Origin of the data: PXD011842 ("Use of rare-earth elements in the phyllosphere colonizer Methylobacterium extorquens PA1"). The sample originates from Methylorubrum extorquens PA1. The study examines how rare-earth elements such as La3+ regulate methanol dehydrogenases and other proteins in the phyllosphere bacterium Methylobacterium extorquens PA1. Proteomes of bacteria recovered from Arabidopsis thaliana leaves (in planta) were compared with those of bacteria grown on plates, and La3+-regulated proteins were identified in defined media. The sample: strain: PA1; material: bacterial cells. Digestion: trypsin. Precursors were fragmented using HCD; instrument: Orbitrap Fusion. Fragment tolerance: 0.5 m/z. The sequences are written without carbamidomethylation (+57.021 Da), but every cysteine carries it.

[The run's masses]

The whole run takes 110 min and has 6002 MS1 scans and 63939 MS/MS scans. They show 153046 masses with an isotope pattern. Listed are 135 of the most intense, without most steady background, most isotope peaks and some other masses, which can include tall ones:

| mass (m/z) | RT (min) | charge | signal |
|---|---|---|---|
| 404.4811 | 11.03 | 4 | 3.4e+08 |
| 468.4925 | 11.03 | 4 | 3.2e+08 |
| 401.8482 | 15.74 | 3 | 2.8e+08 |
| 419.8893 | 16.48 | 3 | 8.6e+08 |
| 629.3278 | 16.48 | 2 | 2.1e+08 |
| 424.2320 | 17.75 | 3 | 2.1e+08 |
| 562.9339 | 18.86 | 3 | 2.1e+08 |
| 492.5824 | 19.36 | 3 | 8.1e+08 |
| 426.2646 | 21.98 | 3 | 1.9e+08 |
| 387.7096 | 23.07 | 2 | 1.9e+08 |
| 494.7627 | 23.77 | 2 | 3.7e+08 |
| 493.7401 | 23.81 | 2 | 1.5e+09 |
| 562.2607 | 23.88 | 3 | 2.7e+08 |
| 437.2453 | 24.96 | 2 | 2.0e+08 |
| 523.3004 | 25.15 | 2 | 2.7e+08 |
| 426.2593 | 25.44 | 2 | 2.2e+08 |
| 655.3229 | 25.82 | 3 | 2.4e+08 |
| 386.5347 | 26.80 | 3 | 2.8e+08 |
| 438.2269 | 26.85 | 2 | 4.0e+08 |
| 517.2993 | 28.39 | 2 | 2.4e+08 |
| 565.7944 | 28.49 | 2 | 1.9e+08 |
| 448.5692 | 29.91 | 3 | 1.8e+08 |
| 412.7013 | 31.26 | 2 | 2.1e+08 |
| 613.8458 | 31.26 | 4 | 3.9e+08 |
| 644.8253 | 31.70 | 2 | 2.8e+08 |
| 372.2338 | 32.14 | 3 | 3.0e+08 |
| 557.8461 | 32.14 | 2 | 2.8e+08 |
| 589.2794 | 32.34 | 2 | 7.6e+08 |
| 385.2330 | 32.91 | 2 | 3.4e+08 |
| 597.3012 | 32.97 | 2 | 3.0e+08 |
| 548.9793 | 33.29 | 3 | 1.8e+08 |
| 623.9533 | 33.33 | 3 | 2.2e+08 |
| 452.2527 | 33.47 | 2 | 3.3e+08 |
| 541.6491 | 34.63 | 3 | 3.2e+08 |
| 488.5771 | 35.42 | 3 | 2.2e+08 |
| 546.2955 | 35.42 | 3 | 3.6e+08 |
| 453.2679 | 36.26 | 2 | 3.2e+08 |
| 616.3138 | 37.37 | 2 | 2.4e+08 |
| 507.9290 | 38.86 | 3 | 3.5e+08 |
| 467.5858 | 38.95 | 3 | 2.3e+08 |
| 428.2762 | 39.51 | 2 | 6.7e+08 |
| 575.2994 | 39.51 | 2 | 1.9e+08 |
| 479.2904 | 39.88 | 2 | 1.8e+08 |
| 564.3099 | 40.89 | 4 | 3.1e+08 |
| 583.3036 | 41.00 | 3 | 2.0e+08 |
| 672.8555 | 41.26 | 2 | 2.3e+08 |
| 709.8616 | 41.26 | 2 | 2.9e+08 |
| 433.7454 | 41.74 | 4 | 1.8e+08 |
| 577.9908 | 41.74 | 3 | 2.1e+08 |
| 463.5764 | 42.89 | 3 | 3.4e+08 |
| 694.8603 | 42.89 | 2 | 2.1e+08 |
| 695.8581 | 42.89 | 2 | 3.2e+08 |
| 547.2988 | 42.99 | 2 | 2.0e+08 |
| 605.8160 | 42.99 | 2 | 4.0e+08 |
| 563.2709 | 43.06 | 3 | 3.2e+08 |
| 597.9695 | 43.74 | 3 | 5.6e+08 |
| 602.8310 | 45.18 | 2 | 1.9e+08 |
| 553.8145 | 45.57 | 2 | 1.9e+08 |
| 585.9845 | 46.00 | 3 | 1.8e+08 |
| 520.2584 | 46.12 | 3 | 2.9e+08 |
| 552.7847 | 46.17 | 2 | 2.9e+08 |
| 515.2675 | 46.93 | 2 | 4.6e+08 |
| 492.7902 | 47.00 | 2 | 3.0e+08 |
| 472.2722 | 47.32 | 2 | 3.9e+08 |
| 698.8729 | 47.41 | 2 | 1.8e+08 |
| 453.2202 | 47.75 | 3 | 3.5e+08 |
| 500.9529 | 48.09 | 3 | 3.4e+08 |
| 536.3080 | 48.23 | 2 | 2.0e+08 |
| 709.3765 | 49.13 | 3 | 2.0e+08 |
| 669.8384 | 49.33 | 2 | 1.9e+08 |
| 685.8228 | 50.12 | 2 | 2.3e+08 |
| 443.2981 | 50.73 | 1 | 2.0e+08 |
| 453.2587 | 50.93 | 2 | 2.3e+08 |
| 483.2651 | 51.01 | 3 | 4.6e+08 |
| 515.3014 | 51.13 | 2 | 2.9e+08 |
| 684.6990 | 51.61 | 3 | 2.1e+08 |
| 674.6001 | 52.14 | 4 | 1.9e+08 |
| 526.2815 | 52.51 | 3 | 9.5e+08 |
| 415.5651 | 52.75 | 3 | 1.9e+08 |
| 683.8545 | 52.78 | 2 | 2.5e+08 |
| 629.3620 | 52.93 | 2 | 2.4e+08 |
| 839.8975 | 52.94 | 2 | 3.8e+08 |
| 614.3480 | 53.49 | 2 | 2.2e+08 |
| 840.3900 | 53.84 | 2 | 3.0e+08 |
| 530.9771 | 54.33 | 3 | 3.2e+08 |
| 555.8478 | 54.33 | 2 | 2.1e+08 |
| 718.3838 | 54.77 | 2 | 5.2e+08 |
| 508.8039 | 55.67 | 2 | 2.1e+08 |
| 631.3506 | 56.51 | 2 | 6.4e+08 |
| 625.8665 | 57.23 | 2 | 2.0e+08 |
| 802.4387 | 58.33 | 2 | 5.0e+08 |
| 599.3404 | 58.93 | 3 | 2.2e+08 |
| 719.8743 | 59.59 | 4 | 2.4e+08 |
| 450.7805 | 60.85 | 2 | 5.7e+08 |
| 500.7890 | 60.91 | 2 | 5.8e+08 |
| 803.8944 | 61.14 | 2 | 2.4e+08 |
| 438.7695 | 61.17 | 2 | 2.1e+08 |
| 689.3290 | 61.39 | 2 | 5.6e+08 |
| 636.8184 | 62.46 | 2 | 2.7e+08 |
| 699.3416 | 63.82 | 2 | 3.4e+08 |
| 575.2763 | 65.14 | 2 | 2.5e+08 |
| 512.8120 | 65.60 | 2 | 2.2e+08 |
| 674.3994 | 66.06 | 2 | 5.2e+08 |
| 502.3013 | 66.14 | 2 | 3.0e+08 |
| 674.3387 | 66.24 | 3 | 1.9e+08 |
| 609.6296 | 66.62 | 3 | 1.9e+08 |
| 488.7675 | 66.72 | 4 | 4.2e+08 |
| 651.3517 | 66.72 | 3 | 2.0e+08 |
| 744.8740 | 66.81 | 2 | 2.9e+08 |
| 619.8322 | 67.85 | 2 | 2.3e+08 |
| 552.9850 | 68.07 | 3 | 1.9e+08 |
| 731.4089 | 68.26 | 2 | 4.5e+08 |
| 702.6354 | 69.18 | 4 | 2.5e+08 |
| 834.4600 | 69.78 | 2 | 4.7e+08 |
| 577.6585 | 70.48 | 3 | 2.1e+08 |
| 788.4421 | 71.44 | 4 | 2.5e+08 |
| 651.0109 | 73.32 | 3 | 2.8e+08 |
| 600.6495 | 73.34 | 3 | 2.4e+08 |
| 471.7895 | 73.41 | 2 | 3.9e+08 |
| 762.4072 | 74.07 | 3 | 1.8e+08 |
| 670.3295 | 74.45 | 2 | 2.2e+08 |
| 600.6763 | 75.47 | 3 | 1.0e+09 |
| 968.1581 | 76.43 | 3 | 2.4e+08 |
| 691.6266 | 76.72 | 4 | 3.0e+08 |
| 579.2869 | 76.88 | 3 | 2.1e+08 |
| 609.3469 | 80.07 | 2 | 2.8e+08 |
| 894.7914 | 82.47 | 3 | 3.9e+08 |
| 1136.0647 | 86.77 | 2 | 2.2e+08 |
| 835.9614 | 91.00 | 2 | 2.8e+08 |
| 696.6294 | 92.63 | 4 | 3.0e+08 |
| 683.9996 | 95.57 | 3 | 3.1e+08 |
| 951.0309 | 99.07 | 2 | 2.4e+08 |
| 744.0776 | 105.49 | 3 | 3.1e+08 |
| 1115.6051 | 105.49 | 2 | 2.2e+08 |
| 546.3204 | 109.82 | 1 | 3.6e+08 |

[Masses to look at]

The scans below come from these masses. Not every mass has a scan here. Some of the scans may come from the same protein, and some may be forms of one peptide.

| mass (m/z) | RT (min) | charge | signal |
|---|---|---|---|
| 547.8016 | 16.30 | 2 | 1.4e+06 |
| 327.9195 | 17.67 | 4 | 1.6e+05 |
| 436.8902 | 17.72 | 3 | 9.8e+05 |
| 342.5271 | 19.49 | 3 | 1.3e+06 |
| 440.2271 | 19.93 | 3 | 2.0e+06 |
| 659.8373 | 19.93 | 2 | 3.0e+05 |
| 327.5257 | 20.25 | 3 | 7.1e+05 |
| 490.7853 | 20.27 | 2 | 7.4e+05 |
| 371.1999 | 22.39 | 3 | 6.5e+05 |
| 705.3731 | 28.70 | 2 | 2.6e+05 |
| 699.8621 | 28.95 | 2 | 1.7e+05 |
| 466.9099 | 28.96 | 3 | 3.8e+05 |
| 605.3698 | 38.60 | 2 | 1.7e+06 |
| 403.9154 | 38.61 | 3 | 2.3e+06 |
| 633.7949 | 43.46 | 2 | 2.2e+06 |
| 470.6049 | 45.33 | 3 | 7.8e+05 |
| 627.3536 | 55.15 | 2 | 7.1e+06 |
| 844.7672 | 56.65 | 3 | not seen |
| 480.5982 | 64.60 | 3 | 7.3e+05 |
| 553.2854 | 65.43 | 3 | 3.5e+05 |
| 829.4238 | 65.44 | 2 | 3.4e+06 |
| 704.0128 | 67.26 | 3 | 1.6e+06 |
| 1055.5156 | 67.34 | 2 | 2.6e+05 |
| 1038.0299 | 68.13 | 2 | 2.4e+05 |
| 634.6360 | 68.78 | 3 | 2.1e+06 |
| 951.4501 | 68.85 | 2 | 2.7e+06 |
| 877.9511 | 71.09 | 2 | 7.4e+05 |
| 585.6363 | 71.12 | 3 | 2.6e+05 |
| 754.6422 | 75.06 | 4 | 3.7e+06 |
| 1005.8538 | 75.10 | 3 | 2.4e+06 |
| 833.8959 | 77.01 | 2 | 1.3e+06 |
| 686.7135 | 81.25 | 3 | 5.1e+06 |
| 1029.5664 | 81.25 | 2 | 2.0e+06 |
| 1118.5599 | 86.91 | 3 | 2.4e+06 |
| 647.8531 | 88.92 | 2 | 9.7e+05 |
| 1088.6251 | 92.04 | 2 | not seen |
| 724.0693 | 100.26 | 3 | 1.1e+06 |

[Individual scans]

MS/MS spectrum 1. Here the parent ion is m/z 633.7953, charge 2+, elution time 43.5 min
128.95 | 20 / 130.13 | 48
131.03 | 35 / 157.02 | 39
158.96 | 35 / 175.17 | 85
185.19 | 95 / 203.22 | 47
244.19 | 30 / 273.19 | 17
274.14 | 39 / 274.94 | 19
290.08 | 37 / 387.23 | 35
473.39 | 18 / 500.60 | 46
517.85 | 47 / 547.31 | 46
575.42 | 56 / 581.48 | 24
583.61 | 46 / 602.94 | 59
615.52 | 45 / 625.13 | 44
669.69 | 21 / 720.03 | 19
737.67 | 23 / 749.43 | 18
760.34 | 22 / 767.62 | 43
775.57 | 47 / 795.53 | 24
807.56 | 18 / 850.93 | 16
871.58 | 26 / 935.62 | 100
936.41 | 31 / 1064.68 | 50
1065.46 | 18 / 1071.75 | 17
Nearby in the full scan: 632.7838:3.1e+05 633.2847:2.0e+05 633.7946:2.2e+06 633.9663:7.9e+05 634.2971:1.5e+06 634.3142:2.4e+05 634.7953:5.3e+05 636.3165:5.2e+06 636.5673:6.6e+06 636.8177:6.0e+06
Match: TTECCDLLVR
Assignment confidence: 99%
Next best: none found
From: 23S rRNA (Guanosine(2251)-2'-O)-methyltransferase RlmB (rlmB, A0AAX3WI13, Methylorubrum extorquens)
Peaks accounted for: [(175.17, "y1 or a2"), (185.19, "b2-H2O"), (203.22, "b2"), (274.14, "y2"), (387.23, "y3"), (500.60, "y4"), (583.61, "y9(2+)"), (615.52, "y5"), (625.13, "p-H2O(2+)"), (749.43, "b6-H2O"), (775.57, "y6"), (935.62, "y7"), (1064.68, "y8")]

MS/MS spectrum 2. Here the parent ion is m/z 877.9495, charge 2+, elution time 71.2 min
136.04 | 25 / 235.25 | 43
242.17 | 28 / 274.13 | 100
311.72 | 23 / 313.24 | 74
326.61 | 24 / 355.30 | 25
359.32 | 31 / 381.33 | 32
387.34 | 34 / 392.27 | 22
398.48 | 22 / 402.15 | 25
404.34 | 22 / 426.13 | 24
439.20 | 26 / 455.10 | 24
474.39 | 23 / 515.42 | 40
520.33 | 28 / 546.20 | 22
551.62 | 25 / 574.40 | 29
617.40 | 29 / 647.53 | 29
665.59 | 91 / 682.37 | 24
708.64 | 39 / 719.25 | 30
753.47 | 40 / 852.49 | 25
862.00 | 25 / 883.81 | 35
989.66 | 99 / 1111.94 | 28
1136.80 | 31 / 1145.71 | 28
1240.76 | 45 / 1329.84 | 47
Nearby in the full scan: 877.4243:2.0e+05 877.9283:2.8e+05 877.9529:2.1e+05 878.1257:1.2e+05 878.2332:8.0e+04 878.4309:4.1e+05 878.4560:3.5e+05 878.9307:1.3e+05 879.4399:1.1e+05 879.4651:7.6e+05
Match: MAALQPEMAPLEAQVR
Assignment confidence: 90%
Next best: none found
From: Uncharacterized protein (TK0001_2834, A0A2N9AQ19, Methylorubrum extorquens)
Peaks accounted for: [(274.13, "b3 or y2"), (359.32, "a4"), (387.34, "b4"), (402.15, "y3"), (515.42, "b5"), (883.81, "y8"), (1240.76, "y11")]

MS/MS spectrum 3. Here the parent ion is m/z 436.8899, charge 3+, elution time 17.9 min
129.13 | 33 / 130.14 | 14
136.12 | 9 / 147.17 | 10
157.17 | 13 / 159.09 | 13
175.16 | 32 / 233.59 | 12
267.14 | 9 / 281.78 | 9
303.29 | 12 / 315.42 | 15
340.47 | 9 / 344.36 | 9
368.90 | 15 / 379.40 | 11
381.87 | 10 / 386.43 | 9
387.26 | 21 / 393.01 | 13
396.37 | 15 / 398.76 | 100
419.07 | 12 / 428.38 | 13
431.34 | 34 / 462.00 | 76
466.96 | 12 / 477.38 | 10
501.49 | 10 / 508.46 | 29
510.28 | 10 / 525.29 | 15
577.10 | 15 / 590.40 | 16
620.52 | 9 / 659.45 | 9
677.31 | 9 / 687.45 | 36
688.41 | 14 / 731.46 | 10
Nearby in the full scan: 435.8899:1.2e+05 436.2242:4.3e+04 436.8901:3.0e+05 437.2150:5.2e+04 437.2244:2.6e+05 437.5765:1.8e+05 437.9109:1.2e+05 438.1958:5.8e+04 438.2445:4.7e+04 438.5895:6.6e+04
Match: DRDWGGPPPRR
Assignment confidence: 99%
Next best: none found
From: Uncharacterized protein (TK0001_3328, A0A2N9ARY1, Methylorubrum extorquens)
Peaks accounted for: [(157.17, "y1-H2O"), (159.09, "imm(W)"), (175.16, "y1"), (340.47, "y6(2+)"), (344.36, "b6(2+)"), (368.90, "y7(2+)"), (387.26, "b3"), (398.76, "y10(3+)"), (428.38, "y3"), (431.34, "p-H2O(3+)"), (462.00, "y8(2+)"), (525.29, "y4"), (687.45, "b6"), (688.41, "b6+i")]

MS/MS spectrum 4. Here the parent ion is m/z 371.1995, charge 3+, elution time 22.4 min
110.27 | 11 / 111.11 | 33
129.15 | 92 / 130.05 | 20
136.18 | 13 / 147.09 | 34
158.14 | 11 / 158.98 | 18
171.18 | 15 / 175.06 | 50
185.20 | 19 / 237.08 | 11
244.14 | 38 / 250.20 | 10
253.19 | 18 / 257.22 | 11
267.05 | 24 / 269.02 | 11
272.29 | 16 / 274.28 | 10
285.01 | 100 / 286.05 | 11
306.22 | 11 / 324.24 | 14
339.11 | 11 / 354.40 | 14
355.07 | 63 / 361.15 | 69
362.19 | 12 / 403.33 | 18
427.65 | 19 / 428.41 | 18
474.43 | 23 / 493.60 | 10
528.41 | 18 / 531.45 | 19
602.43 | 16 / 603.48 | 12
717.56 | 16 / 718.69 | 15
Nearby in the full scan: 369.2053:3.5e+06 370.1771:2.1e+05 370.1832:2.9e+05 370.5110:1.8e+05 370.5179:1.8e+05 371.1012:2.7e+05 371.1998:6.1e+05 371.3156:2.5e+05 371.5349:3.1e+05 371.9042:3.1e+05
Match: ASVHDAGISVR
Assignment confidence: 99%
Next best: none found
From: UPF0260 protein BK022_08850 (BK022_08850, A0A1S1P6X7, Methylorubrum extorquens)
Peaks accounted for: [(110.27, "imm(H)"), (158.14, "y1-NH3"), (158.98, "b2"), (175.06, "y1"), (257.22, "y2-NH3 or y5-H2O(2+)"), (274.28, "y2"), (361.15, "y3"), (362.19, "y3+i"), (427.65, "y8(2+)"), (474.43, "y4"), (531.45, "y5"), (602.43, "y6"), (717.56, "y7")]

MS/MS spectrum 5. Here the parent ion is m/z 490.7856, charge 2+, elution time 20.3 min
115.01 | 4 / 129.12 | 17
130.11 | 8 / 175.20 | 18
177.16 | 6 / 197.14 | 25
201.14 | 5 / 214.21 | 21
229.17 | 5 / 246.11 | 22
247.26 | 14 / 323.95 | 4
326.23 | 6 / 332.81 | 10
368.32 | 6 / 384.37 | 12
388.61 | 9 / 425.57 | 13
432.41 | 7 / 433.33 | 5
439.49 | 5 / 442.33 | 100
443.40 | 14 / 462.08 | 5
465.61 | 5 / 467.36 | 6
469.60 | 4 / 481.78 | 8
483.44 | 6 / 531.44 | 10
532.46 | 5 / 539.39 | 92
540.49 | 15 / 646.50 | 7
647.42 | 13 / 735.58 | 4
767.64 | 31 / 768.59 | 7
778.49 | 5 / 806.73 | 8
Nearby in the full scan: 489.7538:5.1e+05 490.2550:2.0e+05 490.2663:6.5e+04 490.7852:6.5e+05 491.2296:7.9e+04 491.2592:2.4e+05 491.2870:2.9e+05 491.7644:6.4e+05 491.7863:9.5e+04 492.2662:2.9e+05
Match: GRPLDPVAR
Assignment confidence: 99%
Next best: none found
From: Malonyl-CoA decarboxylase (KEC54_27010, A0AAX3WGS2, Methylorubrum extorquens)
Peaks accounted for: [(175.20, "y1"), (197.14, "b2-NH3"), (214.21, "b2"), (229.17, "y2-NH3"), (246.11, "y2"), (384.37, "y7(2+)"), (442.33, "y4"), (443.40, "y4+i"), (539.39, "b5"), (540.49, "b5+i"), (735.58, "b7"), (767.64, "y7"), (768.59, "y7+i"), (778.49, "a8")]

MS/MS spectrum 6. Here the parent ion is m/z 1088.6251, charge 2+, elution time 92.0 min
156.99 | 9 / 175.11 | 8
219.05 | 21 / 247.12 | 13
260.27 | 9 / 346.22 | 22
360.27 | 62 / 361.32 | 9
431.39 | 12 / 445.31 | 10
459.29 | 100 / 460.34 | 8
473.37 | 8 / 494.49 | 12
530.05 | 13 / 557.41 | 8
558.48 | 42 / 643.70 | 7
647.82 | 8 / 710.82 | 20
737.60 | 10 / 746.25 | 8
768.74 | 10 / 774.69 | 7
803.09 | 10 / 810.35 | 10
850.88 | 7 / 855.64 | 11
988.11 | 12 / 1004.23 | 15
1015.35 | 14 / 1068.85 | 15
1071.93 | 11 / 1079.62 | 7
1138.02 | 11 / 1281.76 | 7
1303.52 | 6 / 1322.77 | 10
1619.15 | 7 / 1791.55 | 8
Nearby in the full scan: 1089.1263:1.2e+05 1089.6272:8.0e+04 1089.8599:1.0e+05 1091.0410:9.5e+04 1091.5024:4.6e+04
Match: IVM(ox)VVPTPEGQLNPLVLAAAK
Assignment confidence: 90%
Next best: none found
From: Histidinol dehydrogenase (hisD, A0AAX3WNW1, Methylorubrum extorquens)
Peaks accounted for: [(360.27, "y4 or b3"), (431.39, "a4"), (459.29, "b4"), (460.34, "b4+i"), (473.37, "y5"), (558.48, "b5"), (710.82, "y14(2+)"), (810.35, "y16(2+)"), (1079.62, "p-H2O(2+)"), (1619.15, "y16")]

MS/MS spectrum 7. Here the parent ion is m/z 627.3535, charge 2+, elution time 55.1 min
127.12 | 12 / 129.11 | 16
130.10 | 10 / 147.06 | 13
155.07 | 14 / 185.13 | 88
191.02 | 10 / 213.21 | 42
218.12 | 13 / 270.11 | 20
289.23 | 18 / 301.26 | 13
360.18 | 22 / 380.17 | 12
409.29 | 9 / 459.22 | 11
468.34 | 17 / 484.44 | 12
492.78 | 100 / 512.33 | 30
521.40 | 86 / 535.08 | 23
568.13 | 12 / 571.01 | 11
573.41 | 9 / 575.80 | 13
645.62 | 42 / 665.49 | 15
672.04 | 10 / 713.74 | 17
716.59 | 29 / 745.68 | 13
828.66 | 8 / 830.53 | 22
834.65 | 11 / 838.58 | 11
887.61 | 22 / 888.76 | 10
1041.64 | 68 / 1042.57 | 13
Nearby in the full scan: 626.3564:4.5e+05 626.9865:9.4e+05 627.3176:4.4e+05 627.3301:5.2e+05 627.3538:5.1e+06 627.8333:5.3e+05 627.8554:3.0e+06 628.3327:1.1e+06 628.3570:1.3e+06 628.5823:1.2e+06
Match: IVGPGNAWVAAAK
Assignment confidence: 99%
Next best: none found
From: Histidinol dehydrogenase (hisD, A0AAX3WNW1, Methylorubrum extorquens)
Peaks accounted for: [(129.11, "y1-H2O"), (147.06, "y1"), (185.13, "a2"), (213.21, "b2"), (218.12, "y2"), (270.11, "b3"), (289.23, "y3"), (360.18, "y4"), (459.22, "y5"), (492.78, "y10(2+)"), (521.40, "y11(2+)"), (571.01, "y12(2+)"), (645.62, "y6"), (716.59, "y7"), (830.53, "y8"), (887.61, "y9"), (888.76, "y9+i"), (1041.64, "y11"), (1042.57, "y11+i")]

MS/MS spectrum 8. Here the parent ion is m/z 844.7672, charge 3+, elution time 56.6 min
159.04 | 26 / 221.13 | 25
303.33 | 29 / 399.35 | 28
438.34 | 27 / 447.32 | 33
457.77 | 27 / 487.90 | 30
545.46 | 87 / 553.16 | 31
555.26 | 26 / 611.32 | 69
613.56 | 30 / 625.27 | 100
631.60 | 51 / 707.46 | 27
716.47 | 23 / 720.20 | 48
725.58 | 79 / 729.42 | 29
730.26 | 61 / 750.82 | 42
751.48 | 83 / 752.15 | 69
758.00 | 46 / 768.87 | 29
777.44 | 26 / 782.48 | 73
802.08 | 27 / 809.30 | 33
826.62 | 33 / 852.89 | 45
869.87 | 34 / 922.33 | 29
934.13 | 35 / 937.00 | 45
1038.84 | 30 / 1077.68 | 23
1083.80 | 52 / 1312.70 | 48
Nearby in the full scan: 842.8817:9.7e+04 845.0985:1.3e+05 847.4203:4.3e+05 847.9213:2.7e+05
Match: EGRDHVVLYGWHPVSQALANAGR
Assignment confidence: 60%
Next best: none of these, probability 40%
From: 23S rRNA (Guanosine(2251)-2'-O)-methyltransferase RlmB (rlmB, A0AAX3WI13, Methylorubrum extorquens), if the peptide is right
Peaks accounted for: [(159.04, "imm(W)"), (303.33, "y3"), (399.35, "y4-H2O"), (438.34, "b11(3+)"), (611.32, "y12(2+)"), (716.47, "b12-H2O(2+)"), (725.58, "b12(2+)"), (782.48, "y8-H2O"), (802.08, "y22(3+)"), (1083.80, "y11"), (1312.70, "b11")]

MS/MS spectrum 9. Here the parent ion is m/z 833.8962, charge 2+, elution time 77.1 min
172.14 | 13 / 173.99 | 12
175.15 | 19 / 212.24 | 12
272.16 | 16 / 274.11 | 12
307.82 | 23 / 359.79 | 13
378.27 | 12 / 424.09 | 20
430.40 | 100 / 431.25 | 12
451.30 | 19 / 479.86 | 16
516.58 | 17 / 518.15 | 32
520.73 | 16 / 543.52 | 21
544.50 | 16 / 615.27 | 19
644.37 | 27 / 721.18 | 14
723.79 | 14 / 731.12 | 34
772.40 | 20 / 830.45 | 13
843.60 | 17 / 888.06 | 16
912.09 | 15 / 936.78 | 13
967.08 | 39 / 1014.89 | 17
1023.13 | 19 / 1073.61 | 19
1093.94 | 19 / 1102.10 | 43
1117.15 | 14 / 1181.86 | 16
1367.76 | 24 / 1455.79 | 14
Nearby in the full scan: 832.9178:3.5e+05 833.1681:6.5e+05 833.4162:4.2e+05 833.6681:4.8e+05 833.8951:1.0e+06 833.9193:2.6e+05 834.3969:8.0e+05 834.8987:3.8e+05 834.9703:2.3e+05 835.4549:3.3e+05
Match: NANDATDFFQIPTGR
Assignment confidence: 90%
Next best: none found
From: Probable potassium transport system protein Kup (kup, A0AAX3WLY2, Methylorubrum extorquens)
Peaks accounted for: [(175.15, "y1"), (272.16, "a3"), (430.40, "y4"), (431.25, "y4+i"), (543.52, "y5"), (1181.86, "y10"), (1367.76, "y12")]

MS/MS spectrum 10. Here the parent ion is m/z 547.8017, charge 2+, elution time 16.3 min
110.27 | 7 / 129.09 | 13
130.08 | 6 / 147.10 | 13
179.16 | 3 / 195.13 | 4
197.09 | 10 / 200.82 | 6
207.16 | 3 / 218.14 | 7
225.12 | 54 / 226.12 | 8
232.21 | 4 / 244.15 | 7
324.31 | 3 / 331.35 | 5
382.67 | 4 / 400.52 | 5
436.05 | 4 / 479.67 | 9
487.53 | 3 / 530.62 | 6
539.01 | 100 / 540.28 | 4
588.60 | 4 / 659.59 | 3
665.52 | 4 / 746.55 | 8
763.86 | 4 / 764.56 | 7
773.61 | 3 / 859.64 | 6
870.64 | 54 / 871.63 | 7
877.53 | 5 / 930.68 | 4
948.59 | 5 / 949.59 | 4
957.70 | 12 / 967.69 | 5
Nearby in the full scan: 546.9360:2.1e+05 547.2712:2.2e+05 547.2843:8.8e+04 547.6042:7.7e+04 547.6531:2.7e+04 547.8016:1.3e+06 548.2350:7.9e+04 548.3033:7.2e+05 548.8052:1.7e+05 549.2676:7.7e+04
Match: HSPNATGVLAK
Assignment confidence: 99%
Next best: none found
From: 23S rRNA (Guanosine(2251)-2'-O)-methyltransferase RlmB (rlmB, A0AAX3WI13, Methylorubrum extorquens)
Peaks accounted for: [(129.09, "y1-H2O"), (147.10, "y1"), (197.09, "a2"), (207.16, "b2-H2O"), (218.14, "y2"), (225.12, "b2"), (331.35, "y3"), (479.67, "y10(2+)"), (487.53, "y5"), (539.01, "p-H2O(2+)"), (588.60, "y6"), (659.59, "y7"), (665.52, "b7"), (746.55, "b8-H2O"), (764.56, "b8"), (773.61, "y8"), (859.64, "b9-H2O"), (870.64, "y9"), (871.63, "y9+i"), (877.53, "b9"), (930.68, "b10-H2O"), (948.59, "b10"), (957.70, "y10")]

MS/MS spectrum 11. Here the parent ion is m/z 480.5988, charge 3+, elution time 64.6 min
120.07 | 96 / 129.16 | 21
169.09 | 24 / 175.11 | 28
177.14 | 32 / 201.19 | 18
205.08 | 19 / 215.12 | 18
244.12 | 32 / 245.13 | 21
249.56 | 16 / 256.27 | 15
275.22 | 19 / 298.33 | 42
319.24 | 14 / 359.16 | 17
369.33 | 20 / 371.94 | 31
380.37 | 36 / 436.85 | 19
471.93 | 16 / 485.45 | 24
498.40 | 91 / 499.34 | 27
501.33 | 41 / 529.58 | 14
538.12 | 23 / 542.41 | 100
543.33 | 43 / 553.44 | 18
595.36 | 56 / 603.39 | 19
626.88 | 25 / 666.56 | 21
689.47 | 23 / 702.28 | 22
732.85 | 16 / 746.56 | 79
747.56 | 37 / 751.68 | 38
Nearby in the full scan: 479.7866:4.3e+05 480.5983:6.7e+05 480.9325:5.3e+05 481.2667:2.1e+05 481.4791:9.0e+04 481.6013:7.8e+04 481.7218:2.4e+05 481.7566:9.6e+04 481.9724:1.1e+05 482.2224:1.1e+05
Match: VRIEPVGFGFYR
Assignment confidence: 99%
Next best: none found
From: Probable potassium transport system protein Kup (kup, A0AAX3WLY2, Methylorubrum extorquens)
Peaks accounted for: [(120.07, "imm(F)"), (175.11, "y1"), (256.27, "b2"), (298.33, "b5(2+)"), (369.33, "b3"), (471.93, "y8(2+)"), (485.45, "y3"), (498.40, "b4"), (499.34, "b4+i"), (542.41, "y4"), (543.33, "y4+i"), (595.36, "b5"), (689.47, "y5"), (746.56, "y6"), (747.56, "y6+i"), (751.68, "b7")]

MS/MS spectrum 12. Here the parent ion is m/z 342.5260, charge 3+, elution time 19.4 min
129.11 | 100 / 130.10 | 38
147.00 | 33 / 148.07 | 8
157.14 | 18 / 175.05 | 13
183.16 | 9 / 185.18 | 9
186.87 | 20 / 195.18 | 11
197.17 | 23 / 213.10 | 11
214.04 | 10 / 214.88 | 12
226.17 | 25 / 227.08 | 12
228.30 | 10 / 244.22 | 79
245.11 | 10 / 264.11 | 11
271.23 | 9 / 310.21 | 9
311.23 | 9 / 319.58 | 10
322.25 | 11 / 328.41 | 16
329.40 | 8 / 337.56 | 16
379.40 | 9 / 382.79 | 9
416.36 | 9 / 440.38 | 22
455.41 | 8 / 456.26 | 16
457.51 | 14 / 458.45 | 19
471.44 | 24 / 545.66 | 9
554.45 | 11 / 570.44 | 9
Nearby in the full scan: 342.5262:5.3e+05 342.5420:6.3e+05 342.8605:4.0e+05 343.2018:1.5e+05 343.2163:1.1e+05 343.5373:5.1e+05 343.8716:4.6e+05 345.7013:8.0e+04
Match: IDVKNPDPK
Assignment confidence: 99%
Next best: none found
From: DUF2147 domain-containing protein (BK022_00685, A0A1S1P976, Methylorubrum extorquens)
Peaks accounted for: [(129.11, "y1-H2O"), (147.00, "y1"), (226.17, "y2-H2O"), (244.22, "y2"), (310.21, "b3-H2O"), (440.38, "b8(2+)"), (456.26, "y4 or b4"), (570.44, "y5 or b5")]

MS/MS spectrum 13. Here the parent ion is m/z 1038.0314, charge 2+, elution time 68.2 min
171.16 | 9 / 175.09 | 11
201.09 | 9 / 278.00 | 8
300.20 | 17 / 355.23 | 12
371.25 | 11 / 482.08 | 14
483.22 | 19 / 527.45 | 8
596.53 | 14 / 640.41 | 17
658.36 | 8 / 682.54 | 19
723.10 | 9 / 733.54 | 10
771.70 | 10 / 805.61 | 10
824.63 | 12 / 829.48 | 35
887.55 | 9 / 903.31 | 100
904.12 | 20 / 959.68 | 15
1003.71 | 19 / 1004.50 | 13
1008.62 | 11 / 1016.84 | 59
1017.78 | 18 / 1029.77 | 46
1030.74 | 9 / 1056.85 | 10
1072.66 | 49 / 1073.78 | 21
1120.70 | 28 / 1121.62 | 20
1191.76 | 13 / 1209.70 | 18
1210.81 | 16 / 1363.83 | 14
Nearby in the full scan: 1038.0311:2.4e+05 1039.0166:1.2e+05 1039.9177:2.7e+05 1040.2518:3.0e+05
Match: not identified

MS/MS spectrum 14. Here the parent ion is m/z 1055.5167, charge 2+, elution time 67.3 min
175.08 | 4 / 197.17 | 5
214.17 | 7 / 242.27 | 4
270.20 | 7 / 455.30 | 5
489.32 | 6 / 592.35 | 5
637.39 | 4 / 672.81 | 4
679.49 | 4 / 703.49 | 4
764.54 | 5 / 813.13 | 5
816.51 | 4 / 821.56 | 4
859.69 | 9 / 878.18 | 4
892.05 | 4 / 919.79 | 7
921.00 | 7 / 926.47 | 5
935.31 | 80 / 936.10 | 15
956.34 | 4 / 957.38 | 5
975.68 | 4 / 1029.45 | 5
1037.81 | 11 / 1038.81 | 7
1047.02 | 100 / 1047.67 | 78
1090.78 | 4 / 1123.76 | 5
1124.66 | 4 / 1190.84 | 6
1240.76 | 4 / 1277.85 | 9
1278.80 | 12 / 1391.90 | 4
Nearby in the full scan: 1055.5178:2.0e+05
Match: QIPEDHLSTDDLGVTAGWR
Assignment confidence: 90%
Next best: none found
From: Histidinol dehydrogenase (hisD, A0AAX3WNW1, Methylorubrum extorquens)
Peaks accounted for: [(214.17, "a2"), (242.27, "b2"), (489.32, "y4"), (703.49, "b6-NH3"), (764.54, "y14(2+)"), (816.51, "b7-NH3"), (859.69, "y8"), (935.31, "y17(2+)"), (1190.84, "y11"), (1277.85, "y12")]

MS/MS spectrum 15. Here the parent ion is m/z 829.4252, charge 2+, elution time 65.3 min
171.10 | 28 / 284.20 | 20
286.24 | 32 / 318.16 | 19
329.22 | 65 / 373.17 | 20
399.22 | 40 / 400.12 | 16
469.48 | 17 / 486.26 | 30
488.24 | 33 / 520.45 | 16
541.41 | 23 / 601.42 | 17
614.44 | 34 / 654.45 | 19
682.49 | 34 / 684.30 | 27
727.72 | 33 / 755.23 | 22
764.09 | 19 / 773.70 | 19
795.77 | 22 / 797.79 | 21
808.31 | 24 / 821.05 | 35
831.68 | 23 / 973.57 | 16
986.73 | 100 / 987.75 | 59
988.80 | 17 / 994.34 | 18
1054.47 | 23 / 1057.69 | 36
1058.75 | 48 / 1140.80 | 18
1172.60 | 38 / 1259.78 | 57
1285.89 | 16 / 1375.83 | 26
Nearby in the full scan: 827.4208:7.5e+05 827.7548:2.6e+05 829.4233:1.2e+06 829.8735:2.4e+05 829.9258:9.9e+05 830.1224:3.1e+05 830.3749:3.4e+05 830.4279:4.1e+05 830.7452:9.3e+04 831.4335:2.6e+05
Match: IGLDSDAGTTLDAVGPR
Assignment confidence: 99%
Next best: none found
From: 23S rRNA (Guanosine(2251)-2'-O)-methyltransferase RlmB (rlmB, A0AAX3WI13, Methylorubrum extorquens)
Peaks accounted for: [(171.10, "b2"), (284.20, "b3"), (329.22, "y3"), (399.22, "b4"), (486.26, "b5"), (520.45, "y11-H2O(2+)"), (601.42, "b6"), (614.44, "y6"), (654.45, "b7-H2O"), (727.72, "y7"), (764.09, "y16-H2O(2+)"), (986.73, "y10"), (987.75, "y10+i"), (1057.69, "y11"), (1172.60, "y12"), (1259.78, "y13")]

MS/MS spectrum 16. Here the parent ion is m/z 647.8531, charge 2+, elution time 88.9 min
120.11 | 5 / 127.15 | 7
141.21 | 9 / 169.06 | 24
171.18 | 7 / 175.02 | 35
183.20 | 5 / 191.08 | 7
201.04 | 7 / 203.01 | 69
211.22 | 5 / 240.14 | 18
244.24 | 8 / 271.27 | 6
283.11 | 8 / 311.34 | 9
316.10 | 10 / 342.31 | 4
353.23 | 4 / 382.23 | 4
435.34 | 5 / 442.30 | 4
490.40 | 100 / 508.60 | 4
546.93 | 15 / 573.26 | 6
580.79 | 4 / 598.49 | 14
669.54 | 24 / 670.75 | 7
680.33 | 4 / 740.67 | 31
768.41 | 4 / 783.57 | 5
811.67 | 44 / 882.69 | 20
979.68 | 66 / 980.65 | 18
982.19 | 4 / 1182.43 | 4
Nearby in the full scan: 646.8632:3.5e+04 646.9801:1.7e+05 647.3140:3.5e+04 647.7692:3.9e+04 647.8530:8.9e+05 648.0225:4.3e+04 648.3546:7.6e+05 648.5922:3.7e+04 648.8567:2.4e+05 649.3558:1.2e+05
Match: AMLPAAAAYFLR
Assignment confidence: 99%
Next best: none found
From: Malonyl-CoA decarboxylase (KEC54_27010, A0AAX3WGS2, Methylorubrum extorquens)
Peaks accounted for: [(120.11, "imm(F)"), (175.02, "y1 or a2"), (203.01, "b2"), (271.27, "y2-NH3"), (316.10, "b3"), (435.34, "y3"), (490.40, "y9(2+)"), (546.93, "y10(2+)"), (598.49, "y4"), (669.54, "y5"), (740.67, "y6"), (811.67, "y7"), (882.69, "y8"), (979.68, "y9"), (980.65, "y9+i")]

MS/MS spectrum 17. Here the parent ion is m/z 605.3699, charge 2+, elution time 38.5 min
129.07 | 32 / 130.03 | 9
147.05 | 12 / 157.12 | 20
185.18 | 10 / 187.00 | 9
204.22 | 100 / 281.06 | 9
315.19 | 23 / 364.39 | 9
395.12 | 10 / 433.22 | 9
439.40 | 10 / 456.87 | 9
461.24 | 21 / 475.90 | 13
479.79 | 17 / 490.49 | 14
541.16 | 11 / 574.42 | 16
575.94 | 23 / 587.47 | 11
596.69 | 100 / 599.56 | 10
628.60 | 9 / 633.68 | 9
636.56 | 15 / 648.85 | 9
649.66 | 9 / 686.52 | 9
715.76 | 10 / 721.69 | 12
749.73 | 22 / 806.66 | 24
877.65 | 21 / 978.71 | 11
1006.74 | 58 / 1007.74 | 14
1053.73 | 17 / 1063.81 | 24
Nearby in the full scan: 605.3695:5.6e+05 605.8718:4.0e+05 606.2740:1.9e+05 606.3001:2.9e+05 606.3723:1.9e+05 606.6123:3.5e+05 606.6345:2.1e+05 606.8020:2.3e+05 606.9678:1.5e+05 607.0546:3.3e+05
Match: RPAVLVLGAEGK
Assignment confidence: 99%
Next best: none found
From: 23S rRNA (Guanosine(2251)-2'-O)-methyltransferase RlmB (rlmB, A0AAX3WI13, Methylorubrum extorquens)
Peaks accounted for: [(129.07, "a1 or y1-H2O"), (204.22, "y2"), (315.19, "y3-H2O"), (439.40, "b9(2+)"), (461.24, "y5"), (574.42, "y6"), (596.69, "p-H2O(2+)"), (636.56, "b6"), (749.73, "b7"), (806.66, "b8"), (877.65, "b9"), (978.71, "a10"), (1006.74, "b10"), (1007.74, "b10+i"), (1053.73, "y11"), (1063.81, "b11")]

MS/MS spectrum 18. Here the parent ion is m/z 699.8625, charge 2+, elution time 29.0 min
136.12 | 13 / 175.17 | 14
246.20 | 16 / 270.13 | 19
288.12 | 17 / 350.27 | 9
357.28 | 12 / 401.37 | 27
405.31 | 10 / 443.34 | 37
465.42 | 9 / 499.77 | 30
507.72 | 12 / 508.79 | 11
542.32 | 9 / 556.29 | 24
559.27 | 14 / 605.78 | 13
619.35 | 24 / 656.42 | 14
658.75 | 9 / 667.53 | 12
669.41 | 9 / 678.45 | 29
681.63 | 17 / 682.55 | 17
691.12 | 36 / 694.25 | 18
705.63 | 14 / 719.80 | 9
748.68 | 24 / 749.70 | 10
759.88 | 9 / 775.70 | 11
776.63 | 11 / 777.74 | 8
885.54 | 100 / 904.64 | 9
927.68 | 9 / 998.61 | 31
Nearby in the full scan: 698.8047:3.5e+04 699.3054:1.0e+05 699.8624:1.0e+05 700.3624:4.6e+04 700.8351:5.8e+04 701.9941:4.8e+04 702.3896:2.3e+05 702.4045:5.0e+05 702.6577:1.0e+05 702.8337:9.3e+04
Match: STVLIHEGQVCR
Assignment confidence: 99%
Next best: none found
From: FIST C-terminal domain-containing protein (KEC54_10545, A0AAX3WR04, Methylorubrum extorquens)
Peaks accounted for: [(175.17, "y1"), (270.13, "b3-H2O"), (288.12, "b3"), (401.37, "b4"), (443.34, "y7(2+)"), (499.77, "y8(2+)"), (619.35, "y5"), (656.42, "y11(2+)"), (691.12, "p-H2O(2+)"), (748.68, "y6"), (749.70, "y6+i"), (885.54, "y7"), (998.61, "y8")]

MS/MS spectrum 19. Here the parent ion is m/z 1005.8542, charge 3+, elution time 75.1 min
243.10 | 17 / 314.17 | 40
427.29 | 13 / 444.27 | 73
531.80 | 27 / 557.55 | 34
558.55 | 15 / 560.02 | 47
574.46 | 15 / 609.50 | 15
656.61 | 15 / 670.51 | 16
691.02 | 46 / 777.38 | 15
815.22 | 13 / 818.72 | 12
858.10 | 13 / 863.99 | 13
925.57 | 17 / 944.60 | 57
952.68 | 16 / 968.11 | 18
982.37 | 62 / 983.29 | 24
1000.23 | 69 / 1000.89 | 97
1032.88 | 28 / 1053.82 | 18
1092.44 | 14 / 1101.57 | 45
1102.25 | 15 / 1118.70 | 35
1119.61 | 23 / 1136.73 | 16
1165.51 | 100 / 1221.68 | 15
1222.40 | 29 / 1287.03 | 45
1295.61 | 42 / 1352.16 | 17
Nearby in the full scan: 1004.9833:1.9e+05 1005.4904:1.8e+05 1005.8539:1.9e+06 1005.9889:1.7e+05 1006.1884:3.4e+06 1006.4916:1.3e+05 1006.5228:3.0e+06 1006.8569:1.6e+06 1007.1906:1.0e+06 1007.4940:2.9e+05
Match: NAGAIFLGAHTPEAIGDYVGGPNHVLPTAR
Assignment confidence: 99%
Next best: none found
From: Histidinol dehydrogenase (hisD, A0AAX3WNW1, Methylorubrum extorquens)
Peaks accounted for: [(243.10, "b3"), (314.17, "b4"), (427.29, "b5"), (444.27, "y4"), (557.55, "y5"), (558.55, "y5+i"), (560.02, "y11(2+)"), (574.46, "b6"), (609.50, "y12(2+)"), (656.61, "y6"), (670.51, "b7-NH3"), (691.02, "y13(2+)"), (777.38, "y23(3+) or y15(2+)"), (818.72, "b17(2+)"), (863.99, "y25(3+)"), (925.57, "y27(3+)"), (944.60, "y28(3+)"), (952.68, "b10"), (968.11, "y29(3+)"), (982.37, "y19(2+)"), (1000.23, "p-H2O(3+)"), (1032.88, "y20(2+)"), (1053.82, "b11"), (1118.70, "y11"), (1119.61, "y11+i"), (1136.73, "y22(2+)"), (1165.51, "y23(2+)"), (1287.03, "b26(2+)"), (1295.61, "y25(2+)"), (1352.16, "y26(2+)")]

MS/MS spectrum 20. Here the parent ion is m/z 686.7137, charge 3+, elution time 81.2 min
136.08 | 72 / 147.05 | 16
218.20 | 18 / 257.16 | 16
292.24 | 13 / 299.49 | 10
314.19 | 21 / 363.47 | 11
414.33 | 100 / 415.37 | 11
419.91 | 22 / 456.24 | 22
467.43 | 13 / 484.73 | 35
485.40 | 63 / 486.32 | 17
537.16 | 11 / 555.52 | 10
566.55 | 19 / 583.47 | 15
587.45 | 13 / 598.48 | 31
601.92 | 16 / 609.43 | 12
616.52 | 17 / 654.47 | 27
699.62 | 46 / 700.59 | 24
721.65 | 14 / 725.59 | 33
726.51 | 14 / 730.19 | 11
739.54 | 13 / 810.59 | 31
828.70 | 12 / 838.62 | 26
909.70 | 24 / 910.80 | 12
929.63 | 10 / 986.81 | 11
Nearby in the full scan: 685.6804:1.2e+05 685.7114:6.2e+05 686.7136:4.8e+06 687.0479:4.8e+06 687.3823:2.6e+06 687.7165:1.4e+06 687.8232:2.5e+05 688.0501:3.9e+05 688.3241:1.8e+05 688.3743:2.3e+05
Match: VGGAQAVAALAYGTETIAPVAK
Assignment confidence: 99%
Next best: none found
From: Histidinol dehydrogenase (hisD, A0AAX3WNW1, Methylorubrum extorquens)
Peaks accounted for: [(136.08, "imm(Y)"), (147.05, "y1"), (218.20, "y2"), (414.33, "y4"), (415.37, "y4+i"), (467.43, "y5-H2O or b6-NH3"), (485.40, "y5"), (486.32, "y5+i"), (537.16, "b12(2+)"), (555.52, "a7"), (566.55, "y11-H2O(2+) or b7-NH3"), (583.47, "b7"), (598.48, "y6"), (654.47, "b8"), (699.62, "y7"), (700.59, "y7+i"), (725.59, "b9"), (726.51, "b9+i"), (810.59, "y8-H2O or a10"), (828.70, "y8"), (838.62, "b10"), (909.70, "b11"), (910.80, "b11+i"), (929.63, "y9"), (986.81, "y10")]

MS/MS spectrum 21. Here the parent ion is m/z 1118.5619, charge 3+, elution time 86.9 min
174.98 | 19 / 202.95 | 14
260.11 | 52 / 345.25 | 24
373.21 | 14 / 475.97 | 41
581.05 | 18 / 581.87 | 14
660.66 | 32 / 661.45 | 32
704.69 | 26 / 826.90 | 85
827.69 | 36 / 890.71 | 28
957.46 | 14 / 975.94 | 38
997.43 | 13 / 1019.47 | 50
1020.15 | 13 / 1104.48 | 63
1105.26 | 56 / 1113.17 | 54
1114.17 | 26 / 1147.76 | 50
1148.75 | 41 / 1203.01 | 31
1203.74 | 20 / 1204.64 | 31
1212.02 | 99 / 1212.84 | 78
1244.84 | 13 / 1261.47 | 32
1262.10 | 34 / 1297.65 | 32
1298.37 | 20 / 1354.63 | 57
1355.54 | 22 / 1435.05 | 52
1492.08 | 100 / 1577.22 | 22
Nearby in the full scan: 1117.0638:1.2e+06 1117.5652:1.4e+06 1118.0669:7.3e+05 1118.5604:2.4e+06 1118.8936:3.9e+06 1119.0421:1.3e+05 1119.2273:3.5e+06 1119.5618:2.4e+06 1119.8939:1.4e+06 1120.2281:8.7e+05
Match: AMGLNCDAVQSGISGLQPFSCPLPSPRPLGAR
Assignment confidence: 99%
Next best: none found
From: Uncharacterized protein (TK0001_3328, A0A2N9ARY1, Methylorubrum extorquens)
Peaks accounted for: [(174.98, "y1 or a2"), (202.95, "b2"), (260.11, "b3"), (345.25, "a4"), (373.21, "b4"), (475.97, "y9(2+)"), (581.05, "y11(2+)"), (704.69, "y13(2+)"), (890.71, "y16(2+)"), (975.94, "y18(2+)"), (1019.47, "y19(2+)"), (1104.48, "y21(2+)"), (1147.76, "y22(2+) or b11"), (1203.01, "b23(2+)"), (1204.64, "b12"), (1212.02, "y23(2+)"), (1261.47, "y24(2+)"), (1354.63, "y26(2+)")]

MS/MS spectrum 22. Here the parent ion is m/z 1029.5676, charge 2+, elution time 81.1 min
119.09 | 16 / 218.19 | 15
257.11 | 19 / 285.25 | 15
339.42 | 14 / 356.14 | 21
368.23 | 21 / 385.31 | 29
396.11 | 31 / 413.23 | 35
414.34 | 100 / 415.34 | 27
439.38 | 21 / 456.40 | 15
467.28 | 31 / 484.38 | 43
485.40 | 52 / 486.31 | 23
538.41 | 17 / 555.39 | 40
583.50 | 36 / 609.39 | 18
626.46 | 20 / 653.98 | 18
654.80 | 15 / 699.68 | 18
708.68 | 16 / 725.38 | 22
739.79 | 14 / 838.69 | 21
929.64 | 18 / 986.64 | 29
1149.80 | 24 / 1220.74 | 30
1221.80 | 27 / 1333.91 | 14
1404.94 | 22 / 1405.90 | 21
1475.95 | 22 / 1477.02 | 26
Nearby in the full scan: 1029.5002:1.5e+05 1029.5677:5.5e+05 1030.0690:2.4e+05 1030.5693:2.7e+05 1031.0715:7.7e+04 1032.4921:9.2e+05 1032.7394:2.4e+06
Same neutral mass as scan 20, in a different charge state and at about the same time. Shared peaks include that scan's b9, b10, y2, y4, y5, y7, y9 and y10.
Match: VGGAQAVAALAYGTETIAPVAK
Assignment confidence: 99%
Next best: none found
From: Histidinol dehydrogenase (hisD, A0AAX3WNW1, Methylorubrum extorquens)
Peaks accounted for: [(218.19, "y2"), (257.11, "a4"), (285.25, "b4"), (385.31, "a5"), (396.11, "b5-NH3 or y4-H2O"), (413.23, "b5"), (414.34, "y4"), (415.34, "y4+i"), (456.40, "a6"), (467.28, "b6-NH3 or y5-H2O"), (484.38, "b6"), (485.40, "y5"), (486.31, "y5+i"), (555.39, "a7"), (583.50, "b7"), (626.46, "a8"), (699.68, "y7"), (725.38, "b9"), (838.69, "b10"), (929.64, "y9"), (986.64, "y10"), (1149.80, "y11"), (1220.74, "y12"), (1221.80, "y12+i"), (1333.91, "y13"), (1404.94, "y14"), (1405.90, "y14+i"), (1475.95, "y15")]

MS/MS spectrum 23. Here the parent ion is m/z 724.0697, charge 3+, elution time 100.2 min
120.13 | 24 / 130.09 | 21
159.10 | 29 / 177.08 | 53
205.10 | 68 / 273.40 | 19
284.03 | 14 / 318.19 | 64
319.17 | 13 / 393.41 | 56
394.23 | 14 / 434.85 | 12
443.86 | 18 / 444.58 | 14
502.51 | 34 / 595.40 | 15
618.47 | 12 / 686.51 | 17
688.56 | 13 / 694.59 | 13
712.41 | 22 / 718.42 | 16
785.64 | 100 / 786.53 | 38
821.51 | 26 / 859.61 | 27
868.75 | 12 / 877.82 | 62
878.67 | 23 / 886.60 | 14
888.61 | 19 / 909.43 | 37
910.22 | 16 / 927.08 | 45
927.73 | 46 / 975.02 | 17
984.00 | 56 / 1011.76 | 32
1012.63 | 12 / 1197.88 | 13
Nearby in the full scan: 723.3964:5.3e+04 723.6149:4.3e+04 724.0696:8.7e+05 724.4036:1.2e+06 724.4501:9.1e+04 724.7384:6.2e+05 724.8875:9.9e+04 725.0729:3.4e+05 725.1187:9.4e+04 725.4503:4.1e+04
Match: GFLVLRPIDWSTPADILEK
Assignment confidence: 99%
Next best: none found
From: Malonyl-CoA decarboxylase (KEC54_27010, A0AAX3WGS2, Methylorubrum extorquens)
Peaks accounted for: [(120.13, "imm(F)"), (130.09, "y1-NH3"), (159.10, "imm(W)"), (177.08, "a2"), (205.10, "b2"), (318.19, "b3"), (393.41, "y7(2+)"), (443.86, "y8(2+)"), (502.51, "y4"), (618.47, "y16(3+)"), (686.51, "b6"), (688.56, "y6"), (694.59, "y12(2+)"), (718.42, "p-H2O(3+)"), (785.64, "y7"), (786.53, "y7+i"), (877.82, "y15(2+)"), (886.60, "y8"), (927.08, "y16(2+)"), (984.00, "y17(2+)"), (1011.76, "b9"), (1197.88, "b10")]

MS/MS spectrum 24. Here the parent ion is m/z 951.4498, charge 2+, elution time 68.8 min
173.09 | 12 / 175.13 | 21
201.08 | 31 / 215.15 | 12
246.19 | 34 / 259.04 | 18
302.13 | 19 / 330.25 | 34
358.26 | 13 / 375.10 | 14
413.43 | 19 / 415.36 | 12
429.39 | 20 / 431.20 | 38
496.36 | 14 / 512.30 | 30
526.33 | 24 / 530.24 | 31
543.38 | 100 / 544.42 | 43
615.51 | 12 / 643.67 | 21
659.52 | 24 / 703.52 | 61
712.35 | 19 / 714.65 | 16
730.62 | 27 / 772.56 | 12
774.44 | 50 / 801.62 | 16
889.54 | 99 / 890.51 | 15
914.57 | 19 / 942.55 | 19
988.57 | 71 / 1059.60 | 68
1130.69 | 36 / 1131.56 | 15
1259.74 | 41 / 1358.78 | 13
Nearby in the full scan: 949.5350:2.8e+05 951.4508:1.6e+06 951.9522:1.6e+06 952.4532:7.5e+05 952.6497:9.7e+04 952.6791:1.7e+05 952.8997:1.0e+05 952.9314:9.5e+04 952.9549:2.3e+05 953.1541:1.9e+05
Match: ITAEEVEAAVDACPAEAR
Assignment confidence: 99%
Next best: none found
From: Histidinol dehydrogenase (hisD, A0AAX3WNW1, Methylorubrum extorquens)
Peaks accounted for: [(175.13, "y1"), (215.15, "b2"), (246.19, "y2"), (358.26, "y3-NH3"), (415.36, "b4"), (429.39, "y4-NH3"), (526.33, "b5-H2O or y5-NH3"), (530.24, "y10(2+)"), (543.38, "y5"), (615.51, "a6"), (703.52, "y6"), (772.56, "b7"), (774.44, "y7"), (889.54, "y8"), (890.51, "y8+i"), (914.57, "b9"), (942.55, "p-H2O(2+)"), (988.57, "y9"), (1059.60, "y10"), (1130.69, "y11"), (1131.56, "y11+i"), (1259.74, "y12"), (1358.78, "y13")]

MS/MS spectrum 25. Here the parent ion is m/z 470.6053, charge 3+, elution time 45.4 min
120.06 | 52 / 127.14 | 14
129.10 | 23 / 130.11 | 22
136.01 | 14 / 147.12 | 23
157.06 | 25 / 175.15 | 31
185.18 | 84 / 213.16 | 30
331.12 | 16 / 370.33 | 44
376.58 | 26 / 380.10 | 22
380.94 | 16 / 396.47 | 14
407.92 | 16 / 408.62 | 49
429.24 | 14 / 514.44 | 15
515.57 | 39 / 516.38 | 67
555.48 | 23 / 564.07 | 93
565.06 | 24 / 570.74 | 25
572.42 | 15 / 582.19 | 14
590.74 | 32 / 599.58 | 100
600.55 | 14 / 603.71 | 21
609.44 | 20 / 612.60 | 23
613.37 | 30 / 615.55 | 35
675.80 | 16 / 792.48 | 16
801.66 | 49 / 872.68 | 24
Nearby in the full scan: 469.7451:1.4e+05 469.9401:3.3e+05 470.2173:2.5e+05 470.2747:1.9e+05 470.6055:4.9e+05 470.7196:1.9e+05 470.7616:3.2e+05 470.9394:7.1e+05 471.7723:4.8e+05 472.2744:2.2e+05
Against scan 7, this peptide measures about 156.10 Da heavier. Recurring here: scan 7's b2. Moved by the same mass, divided by the ion's charge: that scan's y4 to 516.38 (y5 here), y5 to 615.55 (y6 here), y6 to 801.66 (y7 here), y7 to 872.68 (y8 here), y10(2+) to 570.74 (y11(2+) here).
Match: IVGPGNAWVAAAKR
Assignment confidence: 99%
Next best: none found
From: Histidinol dehydrogenase (hisD, A0AAX3WNW1, Methylorubrum extorquens)
Peaks accounted for: [(175.15, "y1"), (185.18, "a2"), (213.16, "b2"), (516.38, "y5"), (570.74, "y11(2+)"), (599.58, "y12(2+)"), (609.44, "b7"), (615.55, "y6"), (801.66, "y7"), (872.68, "y8")]

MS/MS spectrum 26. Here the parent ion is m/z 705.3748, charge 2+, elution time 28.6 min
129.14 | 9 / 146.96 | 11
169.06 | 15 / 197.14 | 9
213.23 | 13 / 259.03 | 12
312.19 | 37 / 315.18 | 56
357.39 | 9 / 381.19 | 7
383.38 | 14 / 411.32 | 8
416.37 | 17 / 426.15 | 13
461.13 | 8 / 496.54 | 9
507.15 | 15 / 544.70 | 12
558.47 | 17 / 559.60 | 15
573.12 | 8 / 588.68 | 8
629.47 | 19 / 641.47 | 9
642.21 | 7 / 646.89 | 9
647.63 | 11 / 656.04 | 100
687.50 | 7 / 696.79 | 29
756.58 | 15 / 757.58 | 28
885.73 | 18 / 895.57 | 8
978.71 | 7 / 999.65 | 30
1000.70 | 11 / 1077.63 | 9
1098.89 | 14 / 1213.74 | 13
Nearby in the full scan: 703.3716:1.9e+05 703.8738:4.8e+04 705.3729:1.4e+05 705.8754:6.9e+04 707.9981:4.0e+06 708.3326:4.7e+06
Match: VPDVNQQAAATPAK
Assignment confidence: 99%
Next best: none found
From: DUF2147 domain-containing protein (BK022_00685, A0A1S1P976, Methylorubrum extorquens)
Peaks accounted for: [(129.14, "y1-H2O"), (197.14, "b2"), (312.19, "b3"), (315.18, "y3 or y7(2+)"), (383.38, "a4"), (411.32, "b4"), (416.37, "y4"), (558.47, "y6"), (629.47, "y7"), (656.04, "y13(2+)"), (696.79, "p-H2O(2+)"), (757.58, "y8"), (885.73, "y9"), (895.57, "a9"), (999.65, "y10"), (1000.70, "y10+i"), (1077.63, "b11-H2O"), (1098.89, "y11"), (1213.74, "y12")]

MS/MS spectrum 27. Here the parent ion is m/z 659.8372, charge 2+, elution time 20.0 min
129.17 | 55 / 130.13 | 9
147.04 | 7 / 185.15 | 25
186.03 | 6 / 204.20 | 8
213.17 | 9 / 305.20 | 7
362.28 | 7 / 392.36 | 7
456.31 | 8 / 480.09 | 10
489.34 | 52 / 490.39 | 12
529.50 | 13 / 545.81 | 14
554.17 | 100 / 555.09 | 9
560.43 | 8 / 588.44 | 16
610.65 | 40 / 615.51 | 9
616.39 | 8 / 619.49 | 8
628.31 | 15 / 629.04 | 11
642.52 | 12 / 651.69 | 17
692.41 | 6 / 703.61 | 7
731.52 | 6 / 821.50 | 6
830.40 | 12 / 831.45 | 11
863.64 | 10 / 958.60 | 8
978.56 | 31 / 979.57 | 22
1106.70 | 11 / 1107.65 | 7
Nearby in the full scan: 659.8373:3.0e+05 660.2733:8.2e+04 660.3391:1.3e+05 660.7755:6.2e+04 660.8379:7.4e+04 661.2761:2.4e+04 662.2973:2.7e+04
Match: VLKDCDVPSTGK
Assignment confidence: 99%
Next best: none found
From: Uncharacterized protein (TK0001_2834, A0A2N9AQ19, Methylorubrum extorquens)
Peaks accounted for: [(129.17, "y1-H2O"), (147.04, "y1"), (185.15, "a2"), (204.20, "y2"), (213.17, "b2"), (305.20, "y3"), (392.36, "y4"), (456.31, "b4"), (489.34, "y5"), (490.39, "y5+i"), (554.17, "y10(2+)"), (588.44, "y6"), (610.65, "y11(2+)"), (731.52, "b6"), (830.40, "b7"), (863.64, "y8"), (978.56, "y9"), (979.57, "y9+i"), (1106.70, "y10"), (1107.65, "y10+i")]

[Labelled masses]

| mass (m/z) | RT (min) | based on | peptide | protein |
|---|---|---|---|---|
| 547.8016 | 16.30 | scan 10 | HSPNATGVLAK | rlmB |
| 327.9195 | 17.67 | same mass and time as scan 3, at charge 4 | DRDWGGPPPRR | Uncharacterized protein (A0A2N9ARY1) |
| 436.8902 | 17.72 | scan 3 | DRDWGGPPPRR | Uncharacterized protein (A0A2N9ARY1) |
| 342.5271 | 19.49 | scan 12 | IDVKNPDPK | DUF2147 domain-containing protein (A0A1S1P976) |
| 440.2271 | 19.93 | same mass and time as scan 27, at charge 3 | VLKDCDVPSTGK | Uncharacterized protein (A0A2N9AQ19) |
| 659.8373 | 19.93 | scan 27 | VLKDCDVPSTGK | Uncharacterized protein (A0A2N9AQ19) |
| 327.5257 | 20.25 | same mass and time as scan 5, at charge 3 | GRPLDPVAR | Malonyl-CoA decarboxylase (A0AAX3WGS2) |
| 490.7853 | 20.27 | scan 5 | GRPLDPVAR | Malonyl-CoA decarboxylase (A0AAX3WGS2) |
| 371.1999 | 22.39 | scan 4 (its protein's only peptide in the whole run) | ASVHDAGISVR | UPF0260 protein BK022_08850 (A0A1S1P6X7) (rests on one peptide) |
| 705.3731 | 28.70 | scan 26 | VPDVNQQAAATPAK | DUF2147 domain-containing protein (A0A1S1P976) |
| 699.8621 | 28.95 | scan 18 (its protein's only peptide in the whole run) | STVLIHEGQVCR | FIST C-terminal domain-containing protein (A0AAX3WR04) (rests on one peptide) |
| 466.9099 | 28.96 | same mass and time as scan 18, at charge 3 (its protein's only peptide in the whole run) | STVLIHEGQVCR | FIST C-terminal domain-containing protein (A0AAX3WR04) (rests on one peptide) |
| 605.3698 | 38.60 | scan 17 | RPAVLVLGAEGK | rlmB |
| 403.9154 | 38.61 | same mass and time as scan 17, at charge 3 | RPAVLVLGAEGK | rlmB |
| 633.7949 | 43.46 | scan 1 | TTECCDLLVR | rlmB |
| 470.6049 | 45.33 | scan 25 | IVGPGNAWVAAAKR | hisD |
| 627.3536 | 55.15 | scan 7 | IVGPGNAWVAAAK | hisD |
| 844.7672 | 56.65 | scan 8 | EGRDHVVLYGWHPVSQALANAGR (uncertain) | rlmB, if the peptide is right |
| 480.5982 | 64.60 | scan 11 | VRIEPVGFGFYR | kup |
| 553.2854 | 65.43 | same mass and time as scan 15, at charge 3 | IGLDSDAGTTLDAVGPR | rlmB |
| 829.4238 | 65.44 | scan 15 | IGLDSDAGTTLDAVGPR | rlmB |
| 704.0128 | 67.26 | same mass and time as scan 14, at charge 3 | QIPEDHLSTDDLGVTAGWR | hisD |
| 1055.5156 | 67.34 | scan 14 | QIPEDHLSTDDLGVTAGWR | hisD |
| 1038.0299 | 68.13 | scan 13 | unknown | - |
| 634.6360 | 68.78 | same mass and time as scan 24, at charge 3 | ITAEEVEAAVDACPAEAR | hisD |
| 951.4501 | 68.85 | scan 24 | ITAEEVEAAVDACPAEAR | hisD |
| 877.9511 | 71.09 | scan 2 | MAALQPEMAPLEAQVR | Uncharacterized protein (A0A2N9AQ19) |
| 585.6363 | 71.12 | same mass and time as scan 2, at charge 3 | MAALQPEMAPLEAQVR | Uncharacterized protein (A0A2N9AQ19) |
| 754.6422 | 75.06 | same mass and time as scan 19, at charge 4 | NAGAIFLGAHTPEAIGDYVGGPNHVLPTAR | hisD |
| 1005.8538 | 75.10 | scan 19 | NAGAIFLGAHTPEAIGDYVGGPNHVLPTAR | hisD |
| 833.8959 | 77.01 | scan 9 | NANDATDFFQIPTGR | kup |
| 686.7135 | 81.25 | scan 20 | VGGAQAVAALAYGTETIAPVAK | hisD |
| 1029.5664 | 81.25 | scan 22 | VGGAQAVAALAYGTETIAPVAK | hisD |
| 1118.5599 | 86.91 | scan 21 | AMGLNCDAVQSGISGLQPFSCPLPSPRPLGAR | Uncharacterized protein (A0A2N9ARY1) |
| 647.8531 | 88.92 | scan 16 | AMLPAAAAYFLR | Malonyl-CoA decarboxylase (A0AAX3WGS2) |
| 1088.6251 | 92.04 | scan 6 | IVM(ox)VVPTPEGQLNPLVLAAAK | hisD |
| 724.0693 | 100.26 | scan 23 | GFLVLRPIDWSTPADILEK | Malonyl-CoA decarboxylase (A0AAX3WGS2) |

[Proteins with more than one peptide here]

- Scans 1, 10, 15 and 17: 4 peptides of 23S rRNA (Guanosine(2251)-2'-O)-methyltransferase RlmB (rlmB, A0AAX3WI13, Methylorubrum extorquens). These scans cover residues 152-162, 194-222 and 228-237 of its 268 residues. Scan 8 may belong here too.
- Scans 2 and 27: 2 peptides of Uncharacterized protein (TK0001_2834, A0A2N9AQ19, Methylorubrum extorquens). These scans cover residues 203-214 and 223-238 of its 294 residues.
- Scans 3 and 21: 2 peptides of Uncharacterized protein (TK0001_3328, A0A2N9ARY1, Methylorubrum extorquens). These scans cover residues 44-86 of its 108 residues.
- Scans 5, 16 and 23: 3 peptides of Malonyl-CoA decarboxylase (KEC54_27010, A0AAX3WGS2, Methylorubrum extorquens). These scans cover residues 180-198, 365-376 and 382-390 of its 469 residues.
- Scans 6, 7, 14, 19, 20, 22, 24 and 25: 7 peptides of Histidinol dehydrogenase (hisD, A0AAX3WNW1, Methylorubrum extorquens). These scans cover residues 69-86, 103-121, 158-178, 188-223 and 346-375 of its 431 residues.
- Scans 9 and 11: 2 peptides of Probable potassium transport system protein Kup (kup, A0AAX3WLY2, Methylorubrum extorquens). These scans cover residues 570-581 and 644-658 of its 668 residues.
- Scans 12 and 26: 2 peptides of DUF2147 domain-containing protein (BK022_00685, A0A1S1P976, Methylorubrum extorquens). These scans cover residues 67-75 and 141-154 of its 170 residues.